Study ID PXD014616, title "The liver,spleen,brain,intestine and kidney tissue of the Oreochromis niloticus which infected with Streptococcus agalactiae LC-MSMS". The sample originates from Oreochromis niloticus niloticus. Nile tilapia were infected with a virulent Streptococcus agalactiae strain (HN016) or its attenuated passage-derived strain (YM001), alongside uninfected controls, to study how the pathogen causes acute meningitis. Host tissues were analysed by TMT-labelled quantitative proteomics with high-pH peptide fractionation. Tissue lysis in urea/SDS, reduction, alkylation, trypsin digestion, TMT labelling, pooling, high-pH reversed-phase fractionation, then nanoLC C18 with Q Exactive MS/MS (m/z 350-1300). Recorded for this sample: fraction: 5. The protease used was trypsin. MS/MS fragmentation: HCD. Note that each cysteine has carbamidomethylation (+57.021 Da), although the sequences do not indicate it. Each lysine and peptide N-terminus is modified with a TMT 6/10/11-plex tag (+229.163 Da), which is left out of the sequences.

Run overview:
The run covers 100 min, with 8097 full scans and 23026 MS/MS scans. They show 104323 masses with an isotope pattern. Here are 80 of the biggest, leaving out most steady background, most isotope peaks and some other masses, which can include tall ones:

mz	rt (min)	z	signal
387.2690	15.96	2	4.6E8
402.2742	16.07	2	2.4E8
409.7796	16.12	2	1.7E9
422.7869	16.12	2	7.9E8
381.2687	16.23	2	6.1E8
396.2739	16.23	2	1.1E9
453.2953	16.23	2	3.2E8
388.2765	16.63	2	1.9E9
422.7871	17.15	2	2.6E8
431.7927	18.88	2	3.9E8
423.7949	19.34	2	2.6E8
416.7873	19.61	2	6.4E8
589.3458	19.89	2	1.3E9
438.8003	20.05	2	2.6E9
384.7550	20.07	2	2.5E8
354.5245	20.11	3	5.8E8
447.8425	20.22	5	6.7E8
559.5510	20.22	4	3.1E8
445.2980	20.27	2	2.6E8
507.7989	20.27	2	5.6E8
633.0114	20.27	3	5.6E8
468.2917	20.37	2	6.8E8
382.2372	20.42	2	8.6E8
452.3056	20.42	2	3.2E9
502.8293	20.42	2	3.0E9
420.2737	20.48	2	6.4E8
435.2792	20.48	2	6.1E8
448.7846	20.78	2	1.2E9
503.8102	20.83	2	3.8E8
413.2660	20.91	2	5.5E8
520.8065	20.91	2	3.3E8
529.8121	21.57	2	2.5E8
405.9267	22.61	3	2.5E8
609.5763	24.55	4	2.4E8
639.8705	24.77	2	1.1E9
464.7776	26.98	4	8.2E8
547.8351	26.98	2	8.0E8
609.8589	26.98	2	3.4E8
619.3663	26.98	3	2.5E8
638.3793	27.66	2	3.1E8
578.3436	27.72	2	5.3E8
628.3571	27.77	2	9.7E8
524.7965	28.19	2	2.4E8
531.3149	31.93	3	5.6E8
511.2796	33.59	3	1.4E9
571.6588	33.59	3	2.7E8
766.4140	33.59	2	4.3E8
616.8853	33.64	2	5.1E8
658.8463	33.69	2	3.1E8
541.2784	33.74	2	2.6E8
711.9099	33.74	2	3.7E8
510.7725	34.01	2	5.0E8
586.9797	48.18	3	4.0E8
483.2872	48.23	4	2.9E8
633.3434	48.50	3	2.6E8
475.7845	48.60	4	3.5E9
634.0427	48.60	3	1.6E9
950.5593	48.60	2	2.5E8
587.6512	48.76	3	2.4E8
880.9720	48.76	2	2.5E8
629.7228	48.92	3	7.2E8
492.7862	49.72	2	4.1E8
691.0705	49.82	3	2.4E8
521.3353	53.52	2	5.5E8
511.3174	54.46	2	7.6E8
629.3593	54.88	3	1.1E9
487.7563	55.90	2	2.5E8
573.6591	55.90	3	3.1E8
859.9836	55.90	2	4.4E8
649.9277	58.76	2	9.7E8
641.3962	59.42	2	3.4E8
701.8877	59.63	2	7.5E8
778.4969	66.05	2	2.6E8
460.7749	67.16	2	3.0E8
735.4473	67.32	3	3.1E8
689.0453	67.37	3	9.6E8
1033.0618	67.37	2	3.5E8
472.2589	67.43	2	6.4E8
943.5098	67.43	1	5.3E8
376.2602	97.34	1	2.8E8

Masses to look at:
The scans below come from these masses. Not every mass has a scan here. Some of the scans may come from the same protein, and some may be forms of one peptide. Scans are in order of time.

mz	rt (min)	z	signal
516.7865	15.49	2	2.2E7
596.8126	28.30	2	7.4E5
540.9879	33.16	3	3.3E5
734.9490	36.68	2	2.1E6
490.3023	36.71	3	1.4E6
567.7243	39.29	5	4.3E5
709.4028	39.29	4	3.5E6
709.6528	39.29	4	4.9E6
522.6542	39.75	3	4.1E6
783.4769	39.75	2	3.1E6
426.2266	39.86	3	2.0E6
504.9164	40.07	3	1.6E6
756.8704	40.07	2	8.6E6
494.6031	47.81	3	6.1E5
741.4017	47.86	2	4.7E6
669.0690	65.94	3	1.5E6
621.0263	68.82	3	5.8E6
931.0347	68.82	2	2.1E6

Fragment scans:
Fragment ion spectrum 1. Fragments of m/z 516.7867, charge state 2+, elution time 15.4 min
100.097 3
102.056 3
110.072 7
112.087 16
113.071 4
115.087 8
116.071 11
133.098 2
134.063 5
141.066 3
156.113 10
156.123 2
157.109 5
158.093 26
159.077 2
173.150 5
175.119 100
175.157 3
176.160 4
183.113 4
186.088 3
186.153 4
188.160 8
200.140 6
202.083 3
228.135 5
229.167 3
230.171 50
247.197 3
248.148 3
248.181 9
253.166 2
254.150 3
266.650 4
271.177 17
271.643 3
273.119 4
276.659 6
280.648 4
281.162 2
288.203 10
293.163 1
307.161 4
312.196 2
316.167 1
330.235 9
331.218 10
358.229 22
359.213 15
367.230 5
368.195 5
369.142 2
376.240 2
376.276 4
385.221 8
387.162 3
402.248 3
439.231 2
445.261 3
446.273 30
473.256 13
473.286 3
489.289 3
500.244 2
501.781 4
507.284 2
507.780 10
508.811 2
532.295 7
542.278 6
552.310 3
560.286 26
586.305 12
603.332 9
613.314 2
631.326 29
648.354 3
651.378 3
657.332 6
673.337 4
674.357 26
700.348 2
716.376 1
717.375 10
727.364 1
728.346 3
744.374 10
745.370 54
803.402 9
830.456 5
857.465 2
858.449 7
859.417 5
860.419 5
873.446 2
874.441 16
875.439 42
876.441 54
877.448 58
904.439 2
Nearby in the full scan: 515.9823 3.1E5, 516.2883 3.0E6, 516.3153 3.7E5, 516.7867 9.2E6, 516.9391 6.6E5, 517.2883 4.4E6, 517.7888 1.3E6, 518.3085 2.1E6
Fragment ions: 102.056 -> immonium E, 112.087 -> immonium R-NH3, 157.109 -> y1-H2O, 158.093 -> y1-NH3, 175.119 -> y1, 230.171 -> cleaved tag, 271.177 -> y2-NH3, 273.119 -> int(NSA), 288.203 -> y2, 331.218 -> a1, 359.213 -> b1, 385.221 -> y3-NH3, 387.162 -> int(NSAN), 402.248 -> y3, 445.261 -> a2, 473.256 -> b2, 473.286 -> y4, 507.780 -> prec-H2O++, 532.295 -> a3, 542.278 -> b3-H2O, 560.286 -> b3, 603.332 -> a4, 613.314 -> b4-H2O, 631.326 -> b4, 657.332 -> y6-NH3, 674.357 -> y6, 717.375 -> a5, 727.364 -> b5-H2O, 728.346 -> b5-NH3, 745.370 -> b5, 830.456 -> a6, 858.449 -> b6
Top candidate: ENSANLR
Match probability: 0.99

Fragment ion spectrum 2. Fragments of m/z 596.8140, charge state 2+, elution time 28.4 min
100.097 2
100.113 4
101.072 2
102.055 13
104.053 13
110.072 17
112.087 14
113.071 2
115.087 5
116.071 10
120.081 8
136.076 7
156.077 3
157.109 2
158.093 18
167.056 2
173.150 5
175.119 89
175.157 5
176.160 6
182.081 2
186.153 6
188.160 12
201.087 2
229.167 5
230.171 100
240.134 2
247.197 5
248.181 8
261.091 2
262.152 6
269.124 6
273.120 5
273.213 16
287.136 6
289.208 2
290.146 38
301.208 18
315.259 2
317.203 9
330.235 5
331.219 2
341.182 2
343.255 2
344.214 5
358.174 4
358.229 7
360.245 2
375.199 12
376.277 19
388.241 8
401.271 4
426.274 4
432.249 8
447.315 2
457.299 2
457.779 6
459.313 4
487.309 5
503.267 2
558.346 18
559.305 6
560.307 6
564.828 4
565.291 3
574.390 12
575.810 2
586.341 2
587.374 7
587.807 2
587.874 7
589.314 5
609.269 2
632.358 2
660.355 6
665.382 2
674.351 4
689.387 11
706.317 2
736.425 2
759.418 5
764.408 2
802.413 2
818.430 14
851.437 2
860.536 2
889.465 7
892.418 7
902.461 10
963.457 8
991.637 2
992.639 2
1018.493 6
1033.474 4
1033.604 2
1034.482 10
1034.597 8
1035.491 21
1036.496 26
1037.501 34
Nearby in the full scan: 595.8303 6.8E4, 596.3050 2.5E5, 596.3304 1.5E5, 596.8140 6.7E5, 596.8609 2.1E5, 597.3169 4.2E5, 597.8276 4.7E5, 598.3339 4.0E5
Fragment ions: 102.055 -> immonium E, 104.053 -> immonium M, 112.087 -> immonium R-NH3, 157.109 -> y1-H2O, 158.093 -> y1-NH3, 175.119 -> y1, 230.171 -> cleaved tag, 273.213 -> a1, 287.136 -> y2-NH3, 301.208 -> b1, 358.174 -> y3-NH3, 360.245 -> a2, 375.199 -> y3, 388.241 -> b2, 459.313 -> a3, 487.309 -> b3, 558.346 -> b4, 587.807 -> prec-H2O++, 689.387 -> b5, 706.317 -> y6, 818.430 -> b6, 889.465 -> b7, 892.418 -> y8
Top candidate: ASVAMEAER
Match probability: 0.99

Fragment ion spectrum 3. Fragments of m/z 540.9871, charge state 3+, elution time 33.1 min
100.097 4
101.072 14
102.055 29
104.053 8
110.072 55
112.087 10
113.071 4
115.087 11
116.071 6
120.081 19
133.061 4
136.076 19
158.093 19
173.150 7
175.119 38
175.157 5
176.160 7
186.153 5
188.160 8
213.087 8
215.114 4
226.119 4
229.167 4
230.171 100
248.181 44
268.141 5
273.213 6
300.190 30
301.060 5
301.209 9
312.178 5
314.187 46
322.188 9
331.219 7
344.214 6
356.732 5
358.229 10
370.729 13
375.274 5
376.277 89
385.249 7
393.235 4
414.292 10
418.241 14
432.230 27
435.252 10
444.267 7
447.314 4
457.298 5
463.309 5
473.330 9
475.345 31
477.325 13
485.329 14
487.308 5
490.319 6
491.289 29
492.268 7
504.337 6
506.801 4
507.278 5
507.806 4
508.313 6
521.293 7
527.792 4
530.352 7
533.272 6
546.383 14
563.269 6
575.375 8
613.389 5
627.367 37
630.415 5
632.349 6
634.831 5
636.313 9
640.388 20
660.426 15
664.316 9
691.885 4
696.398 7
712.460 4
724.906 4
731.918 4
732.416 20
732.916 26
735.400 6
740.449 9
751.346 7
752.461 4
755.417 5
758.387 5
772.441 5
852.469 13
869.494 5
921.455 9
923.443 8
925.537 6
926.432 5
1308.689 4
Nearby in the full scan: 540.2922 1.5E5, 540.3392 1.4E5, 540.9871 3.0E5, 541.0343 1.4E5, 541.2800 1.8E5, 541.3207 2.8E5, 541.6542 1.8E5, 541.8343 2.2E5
Fragment ions: 101.072 -> immonium Q, 112.087 -> immonium R-NH3, 136.076 -> immonium Y, 230.171 -> cleaved tag, 273.213 -> a1, 301.209 -> b1, 376.277 -> y1, 385.249 -> b5++, 414.292 -> b2, 477.325 -> y2, 485.329 -> b3, 491.289 -> b7++, 613.389 -> b4, 640.388 -> y3, 752.461 -> b5-NH3, 755.417 -> y4, 852.469 -> y5
Top candidate: ALAQRPDYTK
Match probability: 0.99

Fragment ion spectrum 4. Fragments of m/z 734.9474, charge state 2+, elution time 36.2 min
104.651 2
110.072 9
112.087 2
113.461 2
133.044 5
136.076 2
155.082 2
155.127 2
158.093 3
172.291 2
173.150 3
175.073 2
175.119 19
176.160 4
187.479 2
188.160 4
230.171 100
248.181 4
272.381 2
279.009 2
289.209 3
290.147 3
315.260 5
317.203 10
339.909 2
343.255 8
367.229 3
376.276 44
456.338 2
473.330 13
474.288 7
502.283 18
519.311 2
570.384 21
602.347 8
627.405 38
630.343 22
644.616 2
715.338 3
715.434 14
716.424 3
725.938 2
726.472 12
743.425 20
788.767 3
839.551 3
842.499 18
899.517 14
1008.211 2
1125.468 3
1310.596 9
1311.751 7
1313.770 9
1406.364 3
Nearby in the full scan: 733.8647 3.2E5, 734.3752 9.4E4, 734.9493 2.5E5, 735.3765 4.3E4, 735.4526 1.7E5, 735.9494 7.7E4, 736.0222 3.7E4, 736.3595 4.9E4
Fragment ions: 155.082 -> int(GP), 230.171 -> cleaved tag, 289.209 -> a1, 317.203 -> b1, 376.276 -> y1, 473.330 -> y2, 474.288 -> a3, 502.283 -> b3, 570.384 -> y3, 602.347 -> a4, 627.405 -> y4, 630.343 -> b4, 715.434 -> a5, 725.938 -> prec-H2O++, 726.472 -> y5, 743.425 -> b5, 839.551 -> y6, 842.499 -> b6, 899.517 -> b7
Top candidate: SGQQIVGPPK
Match probability: 0.99

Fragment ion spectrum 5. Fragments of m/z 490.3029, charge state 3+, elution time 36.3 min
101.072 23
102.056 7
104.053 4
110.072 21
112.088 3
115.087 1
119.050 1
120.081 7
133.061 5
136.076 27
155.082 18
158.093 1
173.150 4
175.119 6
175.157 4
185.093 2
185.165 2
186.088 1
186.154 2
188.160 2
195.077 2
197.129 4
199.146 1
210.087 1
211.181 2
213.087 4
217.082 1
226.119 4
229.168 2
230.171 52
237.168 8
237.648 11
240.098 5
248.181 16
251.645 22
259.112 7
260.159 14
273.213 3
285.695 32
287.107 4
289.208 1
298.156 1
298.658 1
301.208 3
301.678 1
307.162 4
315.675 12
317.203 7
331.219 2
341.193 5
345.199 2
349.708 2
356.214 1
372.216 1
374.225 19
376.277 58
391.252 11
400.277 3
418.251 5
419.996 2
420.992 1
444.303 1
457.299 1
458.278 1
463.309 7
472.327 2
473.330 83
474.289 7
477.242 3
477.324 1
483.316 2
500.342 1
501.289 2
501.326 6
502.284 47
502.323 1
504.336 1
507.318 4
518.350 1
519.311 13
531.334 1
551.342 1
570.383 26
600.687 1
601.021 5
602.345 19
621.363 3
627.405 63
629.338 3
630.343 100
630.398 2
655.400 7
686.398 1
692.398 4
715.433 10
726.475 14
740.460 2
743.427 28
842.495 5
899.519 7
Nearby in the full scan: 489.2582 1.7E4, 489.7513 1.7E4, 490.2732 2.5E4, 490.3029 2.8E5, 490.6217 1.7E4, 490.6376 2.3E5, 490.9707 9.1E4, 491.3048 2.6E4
Same neutral mass as scan 4, at another charge and at about the same time. Recurring here: that scan's b5, b6, b7, y1, y2, y3, y4 and y5.
Fragment ions: 101.072 -> immonium Q, 155.082 -> int(GP), 158.093 -> int(GQ-CO), 186.088 -> int(GQ), 230.171 -> cleaved tag, 237.168 -> y2++, 285.695 -> y3++, 289.208 -> a1, 317.203 -> b1, 356.214 -> b2-H2O, 374.225 -> b2, 376.277 -> y1, 473.330 -> y2, 474.289 -> a3, 502.284 -> b3, 570.383 -> y3, 602.345 -> a4, 627.405 -> y4, 630.343 -> b4, 715.433 -> a5, 726.475 -> y5, 743.427 -> b5, 842.495 -> b6, 899.519 -> b7
Top candidate: SGQQIVGPPK
Match probability: 0.99

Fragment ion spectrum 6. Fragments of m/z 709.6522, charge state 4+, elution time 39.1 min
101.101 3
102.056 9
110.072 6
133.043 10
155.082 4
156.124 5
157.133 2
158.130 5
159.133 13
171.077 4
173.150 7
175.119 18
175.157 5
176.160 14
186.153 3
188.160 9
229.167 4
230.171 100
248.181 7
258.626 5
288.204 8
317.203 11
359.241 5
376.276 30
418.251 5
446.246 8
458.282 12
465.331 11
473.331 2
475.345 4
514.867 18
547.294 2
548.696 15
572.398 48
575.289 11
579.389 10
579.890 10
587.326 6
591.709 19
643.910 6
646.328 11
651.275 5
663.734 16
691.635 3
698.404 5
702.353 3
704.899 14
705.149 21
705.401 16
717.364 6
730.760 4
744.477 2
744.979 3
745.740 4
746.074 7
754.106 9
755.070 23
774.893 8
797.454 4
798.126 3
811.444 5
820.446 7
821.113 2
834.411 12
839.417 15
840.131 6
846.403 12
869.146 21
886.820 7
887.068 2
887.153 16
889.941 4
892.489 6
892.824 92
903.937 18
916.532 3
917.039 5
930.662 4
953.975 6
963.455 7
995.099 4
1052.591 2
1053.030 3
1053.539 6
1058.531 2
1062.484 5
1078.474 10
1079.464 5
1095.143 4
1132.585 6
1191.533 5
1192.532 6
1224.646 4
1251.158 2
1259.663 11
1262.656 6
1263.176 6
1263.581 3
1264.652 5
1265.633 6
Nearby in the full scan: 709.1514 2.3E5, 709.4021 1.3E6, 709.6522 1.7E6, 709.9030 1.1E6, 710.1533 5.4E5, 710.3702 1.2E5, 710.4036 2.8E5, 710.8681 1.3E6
Fragment ions: 102.056 -> immonium E, 230.171 -> cleaved tag, 317.203 -> b1, 376.276 -> y1, 418.251 -> a2, 446.246 -> b2, 465.331 -> y4++, 475.345 -> y2, 514.867 -> y5++, 547.294 -> a3, 548.696 -> y8+++, 572.398 -> y3, 575.289 -> b3, 579.389 -> y6++, 579.890 -> y6++ isotope, 591.709 -> y9+++, 643.910 -> y7++, 646.328 -> b4, 663.734 -> y11+++, 704.899 -> prec-H2O++++, 705.149 -> prec-NH3++++, 705.401 -> prec-NH3++++ isotope, 717.364 -> b5, 754.106 -> y14+++, 755.070 -> b14+++, 774.893 -> b10++, 820.446 -> b16+++, 839.417 -> b11++, 840.131 -> y16+++, 846.403 -> b6, 887.068 -> y9++, 903.937 -> b12++, 995.099 -> y11++, 1062.484 -> b8, 1095.143 -> y13++, 1191.533 -> b9, 1192.532 -> b9 isotope
Top candidate: SEEAAESEEKEEVKPVK at M+1
Match probability: 0.99

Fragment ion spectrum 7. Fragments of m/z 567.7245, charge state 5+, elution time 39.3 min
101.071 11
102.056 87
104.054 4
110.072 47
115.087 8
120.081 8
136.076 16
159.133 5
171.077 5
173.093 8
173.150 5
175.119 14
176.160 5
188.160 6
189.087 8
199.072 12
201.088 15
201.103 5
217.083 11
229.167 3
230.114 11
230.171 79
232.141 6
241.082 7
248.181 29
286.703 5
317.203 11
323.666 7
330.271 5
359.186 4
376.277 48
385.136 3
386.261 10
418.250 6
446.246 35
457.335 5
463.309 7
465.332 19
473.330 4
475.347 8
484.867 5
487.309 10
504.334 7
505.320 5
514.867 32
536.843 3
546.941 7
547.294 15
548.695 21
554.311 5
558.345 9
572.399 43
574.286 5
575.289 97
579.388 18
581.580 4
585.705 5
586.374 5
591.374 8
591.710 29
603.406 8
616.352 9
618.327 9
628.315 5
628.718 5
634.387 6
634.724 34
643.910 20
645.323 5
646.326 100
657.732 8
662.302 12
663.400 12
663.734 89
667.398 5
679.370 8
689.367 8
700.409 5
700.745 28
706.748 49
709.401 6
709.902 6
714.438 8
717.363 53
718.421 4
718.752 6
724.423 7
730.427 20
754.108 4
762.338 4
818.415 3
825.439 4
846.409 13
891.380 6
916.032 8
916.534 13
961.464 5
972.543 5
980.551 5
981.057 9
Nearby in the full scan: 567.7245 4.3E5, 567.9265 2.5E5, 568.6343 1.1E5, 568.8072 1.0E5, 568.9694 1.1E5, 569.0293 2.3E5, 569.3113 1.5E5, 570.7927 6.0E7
Fragment ions: 102.056 -> immonium E, 173.093 -> int(EA-CO), 189.087 -> int(ES-CO), 199.072 -> int(ES-H2O), 201.088 -> int(EA), 217.083 -> int(ES), 230.171 -> cleaved tag, 286.703 -> y3++, 317.203 -> b1, 376.277 -> y1, 418.250 -> a2, 446.246 -> b2, 457.335 -> y2-H2O, 465.332 -> y4++, 475.347 -> y2, 487.309 -> int(EK), 514.867 -> y5++, 547.294 -> a3, 548.695 -> y8+++, 572.399 -> y3, 575.289 -> b3, 579.388 -> y6++, 586.374 -> int(EVK), 591.710 -> y9+++, 616.352 -> int(EEK), 618.327 -> a4, 628.315 -> b4-H2O, 634.724 -> y10+++, 643.910 -> y7++, 646.326 -> b4, 663.734 -> y11+++, 689.367 -> a5, 706.748 -> y12+++, 709.401 -> prec++++, 717.363 -> b5, 730.427 -> y13+++, 754.108 -> y14+++, 818.415 -> a6, 846.409 -> b6
Top candidate: SEEAAESEEKEEVKPVK
Match probability: 0.99

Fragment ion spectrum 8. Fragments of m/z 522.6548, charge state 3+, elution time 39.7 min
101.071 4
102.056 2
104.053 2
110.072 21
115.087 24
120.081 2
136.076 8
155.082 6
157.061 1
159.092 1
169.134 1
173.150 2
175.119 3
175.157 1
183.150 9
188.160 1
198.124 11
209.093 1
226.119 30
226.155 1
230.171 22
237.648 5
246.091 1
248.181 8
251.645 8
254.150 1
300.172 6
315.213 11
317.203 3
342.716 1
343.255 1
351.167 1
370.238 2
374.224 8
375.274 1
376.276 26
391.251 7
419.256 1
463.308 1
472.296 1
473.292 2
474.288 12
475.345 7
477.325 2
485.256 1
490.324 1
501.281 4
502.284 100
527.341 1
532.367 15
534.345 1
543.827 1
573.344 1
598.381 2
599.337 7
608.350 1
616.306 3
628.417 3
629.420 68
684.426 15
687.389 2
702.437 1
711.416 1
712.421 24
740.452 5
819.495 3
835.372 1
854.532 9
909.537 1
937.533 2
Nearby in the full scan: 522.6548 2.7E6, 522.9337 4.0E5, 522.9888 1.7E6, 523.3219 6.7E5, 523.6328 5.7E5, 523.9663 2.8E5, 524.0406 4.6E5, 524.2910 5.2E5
Fragment ions: 101.071 -> immonium Q, 155.082 -> int(PG), 198.124 -> int(QP-CO), 226.119 -> int(QP), 230.171 -> cleaved tag, 254.150 -> int(PGV), 315.213 -> y4++, 317.203 -> b1, 374.224 -> b2, 376.276 -> y1, 419.256 -> y6-NH3++, 474.288 -> a3, 475.345 -> y2, 485.256 -> b3-NH3, 502.284 -> b3, 532.367 -> y3, 599.337 -> b4, 629.420 -> y4, 684.426 -> a5, 712.421 -> b5, 740.452 -> y5-NH3, 854.532 -> y6, 909.537 -> a7, 937.533 -> b7
Top candidate: SGQPLPQPGVK
Match probability: 0.99

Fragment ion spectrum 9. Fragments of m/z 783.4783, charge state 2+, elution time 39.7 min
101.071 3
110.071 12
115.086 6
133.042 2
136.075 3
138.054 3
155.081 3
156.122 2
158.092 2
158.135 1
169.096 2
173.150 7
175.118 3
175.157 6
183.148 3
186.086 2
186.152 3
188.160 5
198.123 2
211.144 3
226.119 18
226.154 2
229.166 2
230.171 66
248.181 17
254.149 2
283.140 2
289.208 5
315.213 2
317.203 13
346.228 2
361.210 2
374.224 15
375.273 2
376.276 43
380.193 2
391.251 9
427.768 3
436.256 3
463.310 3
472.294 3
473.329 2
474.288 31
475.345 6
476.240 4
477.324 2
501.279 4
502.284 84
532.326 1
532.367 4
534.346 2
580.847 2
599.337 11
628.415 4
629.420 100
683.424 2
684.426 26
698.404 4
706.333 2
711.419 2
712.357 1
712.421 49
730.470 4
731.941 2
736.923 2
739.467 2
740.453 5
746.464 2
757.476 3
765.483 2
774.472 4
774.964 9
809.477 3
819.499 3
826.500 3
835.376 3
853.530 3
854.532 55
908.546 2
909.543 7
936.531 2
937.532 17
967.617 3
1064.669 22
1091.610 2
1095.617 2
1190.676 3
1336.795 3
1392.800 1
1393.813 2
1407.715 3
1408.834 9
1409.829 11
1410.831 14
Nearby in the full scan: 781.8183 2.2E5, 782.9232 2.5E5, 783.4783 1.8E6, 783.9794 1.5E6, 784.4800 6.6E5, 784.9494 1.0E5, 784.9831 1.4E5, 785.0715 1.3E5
Same neutral mass as scan 8, in a different charge state and at about the same time. Shared peaks include that scan's b4, b5, b7, y1, y2, y3, y4 and y6.
Fragment ions: 101.071 -> immonium Q, 155.081 -> int(PG), 158.092 -> int(GQ-CO), 183.148 -> int(PL-CO), 186.086 -> int(GQ), 198.123 -> int(QP-CO), 211.144 -> int(PL), 226.119 -> int(QP), 230.171 -> cleaved tag, 254.149 -> int(PGV), 283.140 -> int(GQP), 289.208 -> a1, 317.203 -> b1, 346.228 -> a2, 374.224 -> b2, 376.276 -> y1, 380.193 -> int(PQPG), 427.768 -> y6++, 436.256 -> int(QPLP), 474.288 -> a3, 475.345 -> y2, 502.284 -> b3, 532.367 -> y3, 599.337 -> b4, 629.420 -> y4, 684.426 -> a5, 712.421 -> b5, 740.453 -> y5-NH3, 757.476 -> y5, 774.472 -> prec-H2O++, 774.964 -> prec-NH3++, 809.477 -> b6, 854.532 -> y6, 909.543 -> a7, 937.532 -> b7, 967.617 -> y7, 1064.669 -> y8, 1091.610 -> b9, 1190.676 -> b10
Top candidate: SGQPLPQPGVK
Match probability: 0.99

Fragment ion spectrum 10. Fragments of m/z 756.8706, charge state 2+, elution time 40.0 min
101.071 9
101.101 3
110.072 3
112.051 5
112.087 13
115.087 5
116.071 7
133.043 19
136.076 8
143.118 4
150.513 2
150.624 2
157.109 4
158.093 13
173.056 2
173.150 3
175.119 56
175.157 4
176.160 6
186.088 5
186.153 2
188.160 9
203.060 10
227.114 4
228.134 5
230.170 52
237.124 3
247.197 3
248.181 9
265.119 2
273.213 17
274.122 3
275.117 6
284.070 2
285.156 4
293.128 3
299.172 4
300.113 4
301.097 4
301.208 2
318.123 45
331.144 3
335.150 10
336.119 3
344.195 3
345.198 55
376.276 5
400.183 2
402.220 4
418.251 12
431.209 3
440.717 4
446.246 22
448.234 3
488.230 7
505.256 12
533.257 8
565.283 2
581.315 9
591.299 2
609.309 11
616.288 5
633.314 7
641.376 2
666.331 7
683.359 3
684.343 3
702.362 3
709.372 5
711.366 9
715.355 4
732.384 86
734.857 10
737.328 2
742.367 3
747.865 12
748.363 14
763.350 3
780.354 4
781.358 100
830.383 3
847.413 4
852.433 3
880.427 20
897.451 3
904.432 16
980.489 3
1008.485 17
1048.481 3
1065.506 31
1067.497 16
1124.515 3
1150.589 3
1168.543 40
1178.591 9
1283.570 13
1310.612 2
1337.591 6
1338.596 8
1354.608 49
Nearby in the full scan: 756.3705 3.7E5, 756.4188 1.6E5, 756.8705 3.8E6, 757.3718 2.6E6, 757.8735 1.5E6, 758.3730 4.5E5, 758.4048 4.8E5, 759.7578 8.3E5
Fragment ions: 101.071 -> immonium Q, 112.087 -> immonium R-NH3, 133.043 -> immonium C(cam), 136.076 -> immonium Y, 157.109 -> y1-H2O, 158.093 -> y1-NH3, 173.056 -> int(GD), 175.119 -> y1, 186.088 -> int(QG), 228.134 -> int(VQ), 230.170 -> cleaved tag, 237.124 -> int(TY-CO), 265.119 -> int(TY), 274.122 -> int(IC), 285.156 -> int(VQG), 299.172 -> int(QGI), 318.123 -> y2-NH3, 331.144 -> int(GIC), 335.150 -> y2, 336.119 -> int(YGD), 345.198 -> b1, 400.183 -> int(GDVQ), 418.251 -> a2, 431.209 -> y3-NH3, 446.246 -> b2, 448.234 -> y3, 488.230 -> y4-NH3, 505.256 -> y4, 581.315 -> a3, 591.299 -> b3-H2O, 609.309 -> b3, 616.288 -> y5-NH3, 633.314 -> y5, 666.331 -> b4, 715.355 -> y6-NH3, 732.384 -> y6, 747.865 -> prec-H2O++, 748.363 -> prec-NH3++, 763.350 -> b5-H2O, 781.358 -> b5, 830.383 -> y7-NH3, 847.413 -> y7, 852.433 -> a6, 880.427 -> b6, 904.432 -> y8, 980.489 -> a7, 1008.485 -> b7, 1048.481 -> b8-NH3, 1065.506 -> b8, 1067.497 -> y9, 1150.589 -> a9, 1168.543 -> y10, 1178.591 -> b9
Top candidate: DTYGDVQGICR
Match probability: 0.99

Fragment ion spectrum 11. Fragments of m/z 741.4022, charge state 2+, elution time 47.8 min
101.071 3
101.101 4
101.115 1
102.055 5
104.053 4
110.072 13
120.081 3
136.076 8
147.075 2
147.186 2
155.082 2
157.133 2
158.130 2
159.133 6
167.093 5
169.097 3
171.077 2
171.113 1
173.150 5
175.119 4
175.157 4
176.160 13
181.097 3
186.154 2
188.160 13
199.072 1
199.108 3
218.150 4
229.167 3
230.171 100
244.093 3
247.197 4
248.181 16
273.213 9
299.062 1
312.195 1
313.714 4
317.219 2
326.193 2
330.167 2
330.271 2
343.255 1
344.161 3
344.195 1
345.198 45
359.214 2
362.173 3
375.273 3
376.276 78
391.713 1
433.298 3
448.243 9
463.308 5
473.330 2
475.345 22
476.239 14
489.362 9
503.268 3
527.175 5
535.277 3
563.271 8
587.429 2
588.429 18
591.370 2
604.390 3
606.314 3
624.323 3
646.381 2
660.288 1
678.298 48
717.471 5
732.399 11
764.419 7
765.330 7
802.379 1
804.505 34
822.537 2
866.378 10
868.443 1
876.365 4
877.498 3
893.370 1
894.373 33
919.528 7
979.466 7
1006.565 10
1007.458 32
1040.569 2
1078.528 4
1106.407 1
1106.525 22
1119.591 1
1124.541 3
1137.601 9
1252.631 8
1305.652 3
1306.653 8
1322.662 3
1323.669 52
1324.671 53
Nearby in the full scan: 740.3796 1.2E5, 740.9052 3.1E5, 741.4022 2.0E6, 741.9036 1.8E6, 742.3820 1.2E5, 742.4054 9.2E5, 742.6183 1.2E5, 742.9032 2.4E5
Fragment ions: 102.055 -> immonium E, 104.053 -> immonium M, 230.171 -> cleaved tag, 330.167 -> int(SEL), 345.198 -> b1, 376.276 -> y1, 448.243 -> a2, 475.345 -> y2, 476.239 -> b2, 535.277 -> a3, 563.271 -> b3, 588.429 -> y3, 660.288 -> b4-H2O, 678.298 -> b4, 717.471 -> y4, 732.399 -> prec-H2O++, 765.330 -> b5, 804.505 -> y5, 866.378 -> a6, 876.365 -> b6-H2O, 894.373 -> b6, 919.528 -> y6, 979.466 -> a7, 1006.565 -> y7, 1007.458 -> b7, 1078.528 -> a8, 1106.525 -> b8, 1119.591 -> y8-H2O, 1137.601 -> y8
Top candidate: DMSDSELVK
Match probability: 0.99

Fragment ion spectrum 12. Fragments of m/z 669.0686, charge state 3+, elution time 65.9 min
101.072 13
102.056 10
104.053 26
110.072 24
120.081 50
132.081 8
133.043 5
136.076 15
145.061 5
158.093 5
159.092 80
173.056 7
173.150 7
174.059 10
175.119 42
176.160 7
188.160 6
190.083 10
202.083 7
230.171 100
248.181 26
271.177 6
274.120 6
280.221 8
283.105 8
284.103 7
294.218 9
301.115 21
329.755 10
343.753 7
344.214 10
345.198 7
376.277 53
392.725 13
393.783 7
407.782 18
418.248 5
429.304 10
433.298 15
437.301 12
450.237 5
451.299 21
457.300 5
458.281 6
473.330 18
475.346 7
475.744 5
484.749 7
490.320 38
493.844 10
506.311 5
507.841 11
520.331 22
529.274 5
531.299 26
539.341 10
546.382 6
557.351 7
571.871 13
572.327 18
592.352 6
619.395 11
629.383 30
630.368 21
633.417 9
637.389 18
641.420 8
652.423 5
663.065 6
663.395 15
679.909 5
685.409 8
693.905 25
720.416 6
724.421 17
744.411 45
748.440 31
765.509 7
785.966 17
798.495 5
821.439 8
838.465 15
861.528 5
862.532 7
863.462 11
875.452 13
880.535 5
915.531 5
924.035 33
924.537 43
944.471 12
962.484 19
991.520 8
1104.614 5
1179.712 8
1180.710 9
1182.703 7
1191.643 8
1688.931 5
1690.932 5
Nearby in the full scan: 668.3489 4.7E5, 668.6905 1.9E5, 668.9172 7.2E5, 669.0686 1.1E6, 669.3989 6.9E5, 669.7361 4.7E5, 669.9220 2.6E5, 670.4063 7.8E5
Fragment ions: 101.072 -> immonium Q, 102.056 -> immonium E, 120.081 -> immonium F, 158.093 -> y1-NH3, 175.119 -> y1, 230.171 -> cleaved tag, 271.177 -> y2-NH3, 294.218 -> b1++, 343.753 -> b2++, 407.782 -> b3++, 418.248 -> y3-NH3, 451.299 -> b4++, 506.311 -> y4, 507.841 -> b5++, 571.871 -> b6++, 619.395 -> y5, 629.383 -> b7++, 663.065 -> prec-H2O+++, 663.395 -> prec-NH3+++, 693.905 -> b8++, 748.440 -> y6, 785.966 -> b10++, 863.462 -> y7, 991.520 -> y8, 1104.614 -> y9, 1191.643 -> y10
Top candidate: KVQSLQDEIAFIR
Match probability: 0.99

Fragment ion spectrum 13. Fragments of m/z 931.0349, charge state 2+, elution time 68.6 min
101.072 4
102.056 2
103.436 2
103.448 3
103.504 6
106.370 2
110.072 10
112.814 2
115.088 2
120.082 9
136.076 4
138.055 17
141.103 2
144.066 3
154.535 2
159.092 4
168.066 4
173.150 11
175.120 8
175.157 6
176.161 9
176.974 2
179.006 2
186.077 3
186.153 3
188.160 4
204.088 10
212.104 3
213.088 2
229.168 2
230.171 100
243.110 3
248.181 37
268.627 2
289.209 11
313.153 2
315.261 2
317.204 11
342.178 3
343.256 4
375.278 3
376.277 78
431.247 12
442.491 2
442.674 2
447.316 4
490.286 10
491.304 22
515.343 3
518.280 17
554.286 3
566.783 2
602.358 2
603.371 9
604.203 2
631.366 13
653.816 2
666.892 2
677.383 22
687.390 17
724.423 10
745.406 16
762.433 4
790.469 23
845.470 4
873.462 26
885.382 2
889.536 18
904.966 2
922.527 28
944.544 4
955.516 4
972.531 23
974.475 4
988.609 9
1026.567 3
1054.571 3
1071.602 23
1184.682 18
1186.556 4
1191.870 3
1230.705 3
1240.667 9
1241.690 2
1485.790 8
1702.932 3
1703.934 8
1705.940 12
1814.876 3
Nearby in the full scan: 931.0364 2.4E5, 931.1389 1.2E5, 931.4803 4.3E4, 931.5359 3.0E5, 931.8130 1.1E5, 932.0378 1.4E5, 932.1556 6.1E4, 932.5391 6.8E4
Fragment ions: 101.072 -> immonium Q, 159.092 -> immonium W, 230.171 -> cleaved tag, 243.110 -> int(NQ), 289.209 -> a1, 317.204 -> b1, 342.178 -> int(NQV), 376.277 -> y1, 431.247 -> b2, 490.286 -> a3, 491.304 -> y2, 518.280 -> b3, 603.371 -> a4, 631.366 -> b4, 677.383 -> y3, 745.406 -> b5, 790.469 -> y4, 845.470 -> a6, 873.462 -> b6, 889.536 -> y5, 922.527 -> prec-NH3++, 944.544 -> a7, 955.516 -> b7-NH3, 972.531 -> b7, 988.609 -> y6, 1054.571 -> b8-NH3, 1071.602 -> b8, 1184.682 -> b9, 1230.705 -> y8, 1485.790 -> b11
Top candidate: SNSLNQVVLWDK
Match probability: 0.99

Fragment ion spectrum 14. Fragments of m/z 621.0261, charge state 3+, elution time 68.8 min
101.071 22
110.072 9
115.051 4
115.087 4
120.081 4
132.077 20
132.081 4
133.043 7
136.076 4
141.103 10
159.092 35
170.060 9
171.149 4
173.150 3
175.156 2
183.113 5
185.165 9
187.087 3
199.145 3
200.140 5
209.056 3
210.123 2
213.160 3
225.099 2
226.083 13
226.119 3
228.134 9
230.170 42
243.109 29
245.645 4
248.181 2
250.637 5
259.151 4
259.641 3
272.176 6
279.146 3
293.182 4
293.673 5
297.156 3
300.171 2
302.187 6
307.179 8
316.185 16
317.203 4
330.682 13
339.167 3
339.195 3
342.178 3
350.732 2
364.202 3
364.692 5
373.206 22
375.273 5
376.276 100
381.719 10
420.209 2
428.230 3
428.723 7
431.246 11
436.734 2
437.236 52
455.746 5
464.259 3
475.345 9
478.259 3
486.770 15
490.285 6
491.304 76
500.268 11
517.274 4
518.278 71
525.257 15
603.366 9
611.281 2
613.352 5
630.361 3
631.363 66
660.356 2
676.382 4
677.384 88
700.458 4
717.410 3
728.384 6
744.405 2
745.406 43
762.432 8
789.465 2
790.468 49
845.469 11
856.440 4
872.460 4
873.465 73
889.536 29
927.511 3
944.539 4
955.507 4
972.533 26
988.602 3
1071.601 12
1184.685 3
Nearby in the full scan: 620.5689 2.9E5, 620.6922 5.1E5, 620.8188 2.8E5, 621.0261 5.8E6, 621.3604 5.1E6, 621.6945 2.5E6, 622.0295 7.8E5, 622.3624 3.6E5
Same neutral mass as scan 13, at another charge and at about the same time. Recurring here: scan 13's b8, b9, y1, y2, y3, y4, y5 and y6.
Fragment ions: 101.071 -> immonium Q, 159.092 -> immonium W, 171.149 -> int(VV-CO), 185.165 -> int(VL-CO), 199.145 -> int(VV), 200.140 -> int(LN-CO), 213.160 -> int(VL), 228.134 -> int(LN), 230.170 -> cleaved tag, 243.109 -> int(NQ), 272.176 -> int(LW-CO), 300.171 -> int(LW), 317.203 -> b1, 330.682 -> y3-NH3++, 339.195 -> y3++, 342.178 -> int(NQV), 376.276 -> y1, 431.246 -> b2, 490.285 -> a3, 491.304 -> y2, 500.268 -> b3-H2O, 518.278 -> b3, 603.366 -> a4, 613.352 -> b4-H2O, 631.363 -> b4, 660.356 -> y3-NH3, 677.384 -> y3, 717.410 -> a5, 728.384 -> b5-NH3, 745.406 -> b5, 790.468 -> y4, 845.469 -> a6, 856.440 -> b6-NH3, 873.465 -> b6, 889.536 -> y5, 944.539 -> a7, 955.507 -> b7-NH3, 972.533 -> b7, 988.602 -> y6, 1071.601 -> b8, 1184.685 -> b9
Top candidate: SNSLNQVVLWDK
Match probability: 0.99

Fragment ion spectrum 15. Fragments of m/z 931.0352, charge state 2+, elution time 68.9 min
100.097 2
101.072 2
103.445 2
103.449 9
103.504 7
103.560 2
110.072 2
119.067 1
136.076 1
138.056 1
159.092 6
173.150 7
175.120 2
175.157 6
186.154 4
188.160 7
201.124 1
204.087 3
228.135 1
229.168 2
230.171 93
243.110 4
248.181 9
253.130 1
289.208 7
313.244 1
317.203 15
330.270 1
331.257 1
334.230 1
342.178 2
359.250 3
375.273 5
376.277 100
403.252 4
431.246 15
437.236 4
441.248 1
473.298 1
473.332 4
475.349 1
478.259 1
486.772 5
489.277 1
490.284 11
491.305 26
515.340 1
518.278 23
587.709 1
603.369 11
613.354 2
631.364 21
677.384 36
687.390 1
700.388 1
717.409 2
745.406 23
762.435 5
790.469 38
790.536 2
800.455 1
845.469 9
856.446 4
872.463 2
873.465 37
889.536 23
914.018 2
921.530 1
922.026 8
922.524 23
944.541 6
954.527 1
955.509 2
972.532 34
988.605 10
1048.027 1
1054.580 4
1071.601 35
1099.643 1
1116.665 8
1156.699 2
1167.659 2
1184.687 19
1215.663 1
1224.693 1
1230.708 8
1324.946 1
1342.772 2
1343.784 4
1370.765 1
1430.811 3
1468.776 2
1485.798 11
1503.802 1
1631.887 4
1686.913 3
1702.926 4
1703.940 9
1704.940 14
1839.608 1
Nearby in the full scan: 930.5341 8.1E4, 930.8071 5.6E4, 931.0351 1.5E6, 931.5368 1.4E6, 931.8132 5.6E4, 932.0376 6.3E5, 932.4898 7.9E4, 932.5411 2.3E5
Same precursor as scan 13 and at about the same time. Shared peaks include scan 13's b11, y1, y2, y3, y4, y5, y6 and y8.
Fragment ions: 101.072 -> immonium Q, 159.092 -> immonium W, 201.124 -> int(SL), 228.135 -> int(LN), 230.171 -> cleaved tag, 243.110 -> int(NQ), 289.208 -> a1, 317.203 -> b1, 342.178 -> int(NQV), 359.250 -> y1-NH3, 376.277 -> y1, 403.252 -> a2, 431.246 -> b2, 441.248 -> int(NQVV), 473.298 -> y2-H2O, 490.284 -> a3, 491.305 -> y2, 518.278 -> b3, 603.369 -> a4, 613.354 -> b4-H2O, 631.364 -> b4, 677.384 -> y3, 717.409 -> a5, 745.406 -> b5, 790.469 -> y4, 845.469 -> a6, 856.446 -> b6-NH3, 873.465 -> b6, 889.536 -> y5, 922.026 -> prec-H2O++, 922.524 -> prec-NH3++, 944.541 -> a7, 954.527 -> b7-H2O, 955.509 -> b7-NH3, 972.532 -> b7, 988.605 -> y6, 1054.580 -> b8-NH3, 1071.601 -> b8, 1099.643 -> y7-NH3, 1116.665 -> y7, 1156.699 -> a9, 1167.659 -> b9-NH3, 1184.687 -> b9, 1230.708 -> y8, 1342.772 -> a10, 1343.784 -> y9, 1370.765 -> b10, 1468.776 -> b11-NH3, 1485.798 -> b11
Top candidate: SNSLNQVVLWDK
Match probability: 0.99

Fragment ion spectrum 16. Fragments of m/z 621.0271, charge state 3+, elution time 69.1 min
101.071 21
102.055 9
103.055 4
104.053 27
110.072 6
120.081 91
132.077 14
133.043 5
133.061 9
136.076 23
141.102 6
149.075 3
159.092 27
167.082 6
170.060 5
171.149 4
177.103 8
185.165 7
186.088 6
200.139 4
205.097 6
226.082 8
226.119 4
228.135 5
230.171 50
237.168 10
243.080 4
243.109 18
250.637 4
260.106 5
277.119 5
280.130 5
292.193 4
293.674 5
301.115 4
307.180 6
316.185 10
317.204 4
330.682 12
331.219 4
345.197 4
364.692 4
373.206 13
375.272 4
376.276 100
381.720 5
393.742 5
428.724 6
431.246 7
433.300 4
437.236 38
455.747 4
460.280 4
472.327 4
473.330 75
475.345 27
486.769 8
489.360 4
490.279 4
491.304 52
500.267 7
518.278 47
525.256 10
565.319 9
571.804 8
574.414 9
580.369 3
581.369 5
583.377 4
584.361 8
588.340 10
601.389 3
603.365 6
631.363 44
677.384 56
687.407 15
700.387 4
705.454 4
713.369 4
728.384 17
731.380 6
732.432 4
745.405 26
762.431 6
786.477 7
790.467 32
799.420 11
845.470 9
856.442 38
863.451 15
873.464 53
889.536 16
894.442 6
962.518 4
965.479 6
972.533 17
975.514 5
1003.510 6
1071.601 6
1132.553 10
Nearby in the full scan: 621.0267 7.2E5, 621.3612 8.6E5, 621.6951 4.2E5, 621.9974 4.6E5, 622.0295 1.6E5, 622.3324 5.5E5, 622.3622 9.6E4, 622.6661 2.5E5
Same precursor as scan 14 and at about the same time. Recurring here: that scan's b6, b7, b8, y1, y2, y3, y4 and y5.
Fragment ions: 101.071 -> immonium Q, 159.092 -> immonium W, 200.139 -> int(LN-CO), 228.135 -> int(LN), 230.171 -> cleaved tag, 243.109 -> int(NQ), 317.204 -> b1, 330.682 -> y3-NH3++, 376.276 -> y1, 431.246 -> b2, 490.279 -> a3, 491.304 -> y2, 500.267 -> b3-H2O, 518.278 -> b3, 603.365 -> a4, 631.363 -> b4, 677.384 -> y3, 728.384 -> b5-NH3, 745.405 -> b5, 790.467 -> y4, 845.470 -> a6, 856.442 -> b6-NH3, 873.464 -> b6, 889.536 -> y5, 972.533 -> b7, 1071.601 -> b8
Top candidate: SNSLNQVVLWDK
Match probability: 0.99
Probably co-isolated: TFSYAGFEMQPK [z=3] - 473.330 -> y2, 565.319 -> b3, 601.389 -> y3, 732.432 -> y4, 799.420 -> b5, 1003.510 -> b7, 1132.553 -> b8

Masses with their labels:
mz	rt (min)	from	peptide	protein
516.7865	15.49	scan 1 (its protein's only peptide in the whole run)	ENSANLR	cd68 (rests on one peptide)
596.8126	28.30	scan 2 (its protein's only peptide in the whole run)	ASVAMEAER	UBALD1 (rests on one peptide)
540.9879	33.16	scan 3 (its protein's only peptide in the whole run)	ALAQRPDYTK	ANAPC7 (rests on one peptide)
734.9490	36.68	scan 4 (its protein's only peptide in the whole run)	SGQQIVGPPK	NSFL1C (rests on one peptide)
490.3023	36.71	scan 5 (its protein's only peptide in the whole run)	SGQQIVGPPK	NSFL1C (rests on one peptide)
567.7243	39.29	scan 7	SEEAAESEEKEEVKPVK	Calcium-transporting ATPase (I3IVJ2)
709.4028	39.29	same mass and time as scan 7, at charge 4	SEEAAESEEKEEVKPVK	Calcium-transporting ATPase (I3IVJ2)
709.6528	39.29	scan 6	SEEAAESEEKEEVKPVK at M+1	Calcium-transporting ATPase (I3IVJ2)
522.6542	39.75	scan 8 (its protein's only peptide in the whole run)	SGQPLPQPGVK	Ig-like domain-containing protein (A0A669EWB5) (rests on one peptide)
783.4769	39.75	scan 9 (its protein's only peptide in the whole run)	SGQPLPQPGVK	Ig-like domain-containing protein (A0A669EWB5) (rests on one peptide)
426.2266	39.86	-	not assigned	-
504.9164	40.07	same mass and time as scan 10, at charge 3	DTYGDVQGICR	Calcium-transporting ATPase (I3IVJ2)
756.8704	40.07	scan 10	DTYGDVQGICR	Calcium-transporting ATPase (I3IVJ2)
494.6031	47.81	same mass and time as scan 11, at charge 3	DMSDSELVK	nefma
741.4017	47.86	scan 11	DMSDSELVK	nefma
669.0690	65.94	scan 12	KVQSLQDEIAFIR	nefma
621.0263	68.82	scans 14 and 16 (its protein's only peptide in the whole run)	SNSLNQVVLWDK	SPCS3 (rests on one peptide)
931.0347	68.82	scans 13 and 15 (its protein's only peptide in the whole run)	SNSLNQVVLWDK	SPCS3 (rests on one peptide)

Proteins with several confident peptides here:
- Scans 6, 7 and 10: 2 peptides of Calcium-transporting ATPase (LOC100696627, I3IVJ2). These scans cover residues 47-57 and 329-345 of its 1267 residues.
- Scans 11 and 12: 2 peptides of Neurofilament medium chain a (nefma, I3J829). These scans cover residues 202-210 and 216-228 of its 919 residues.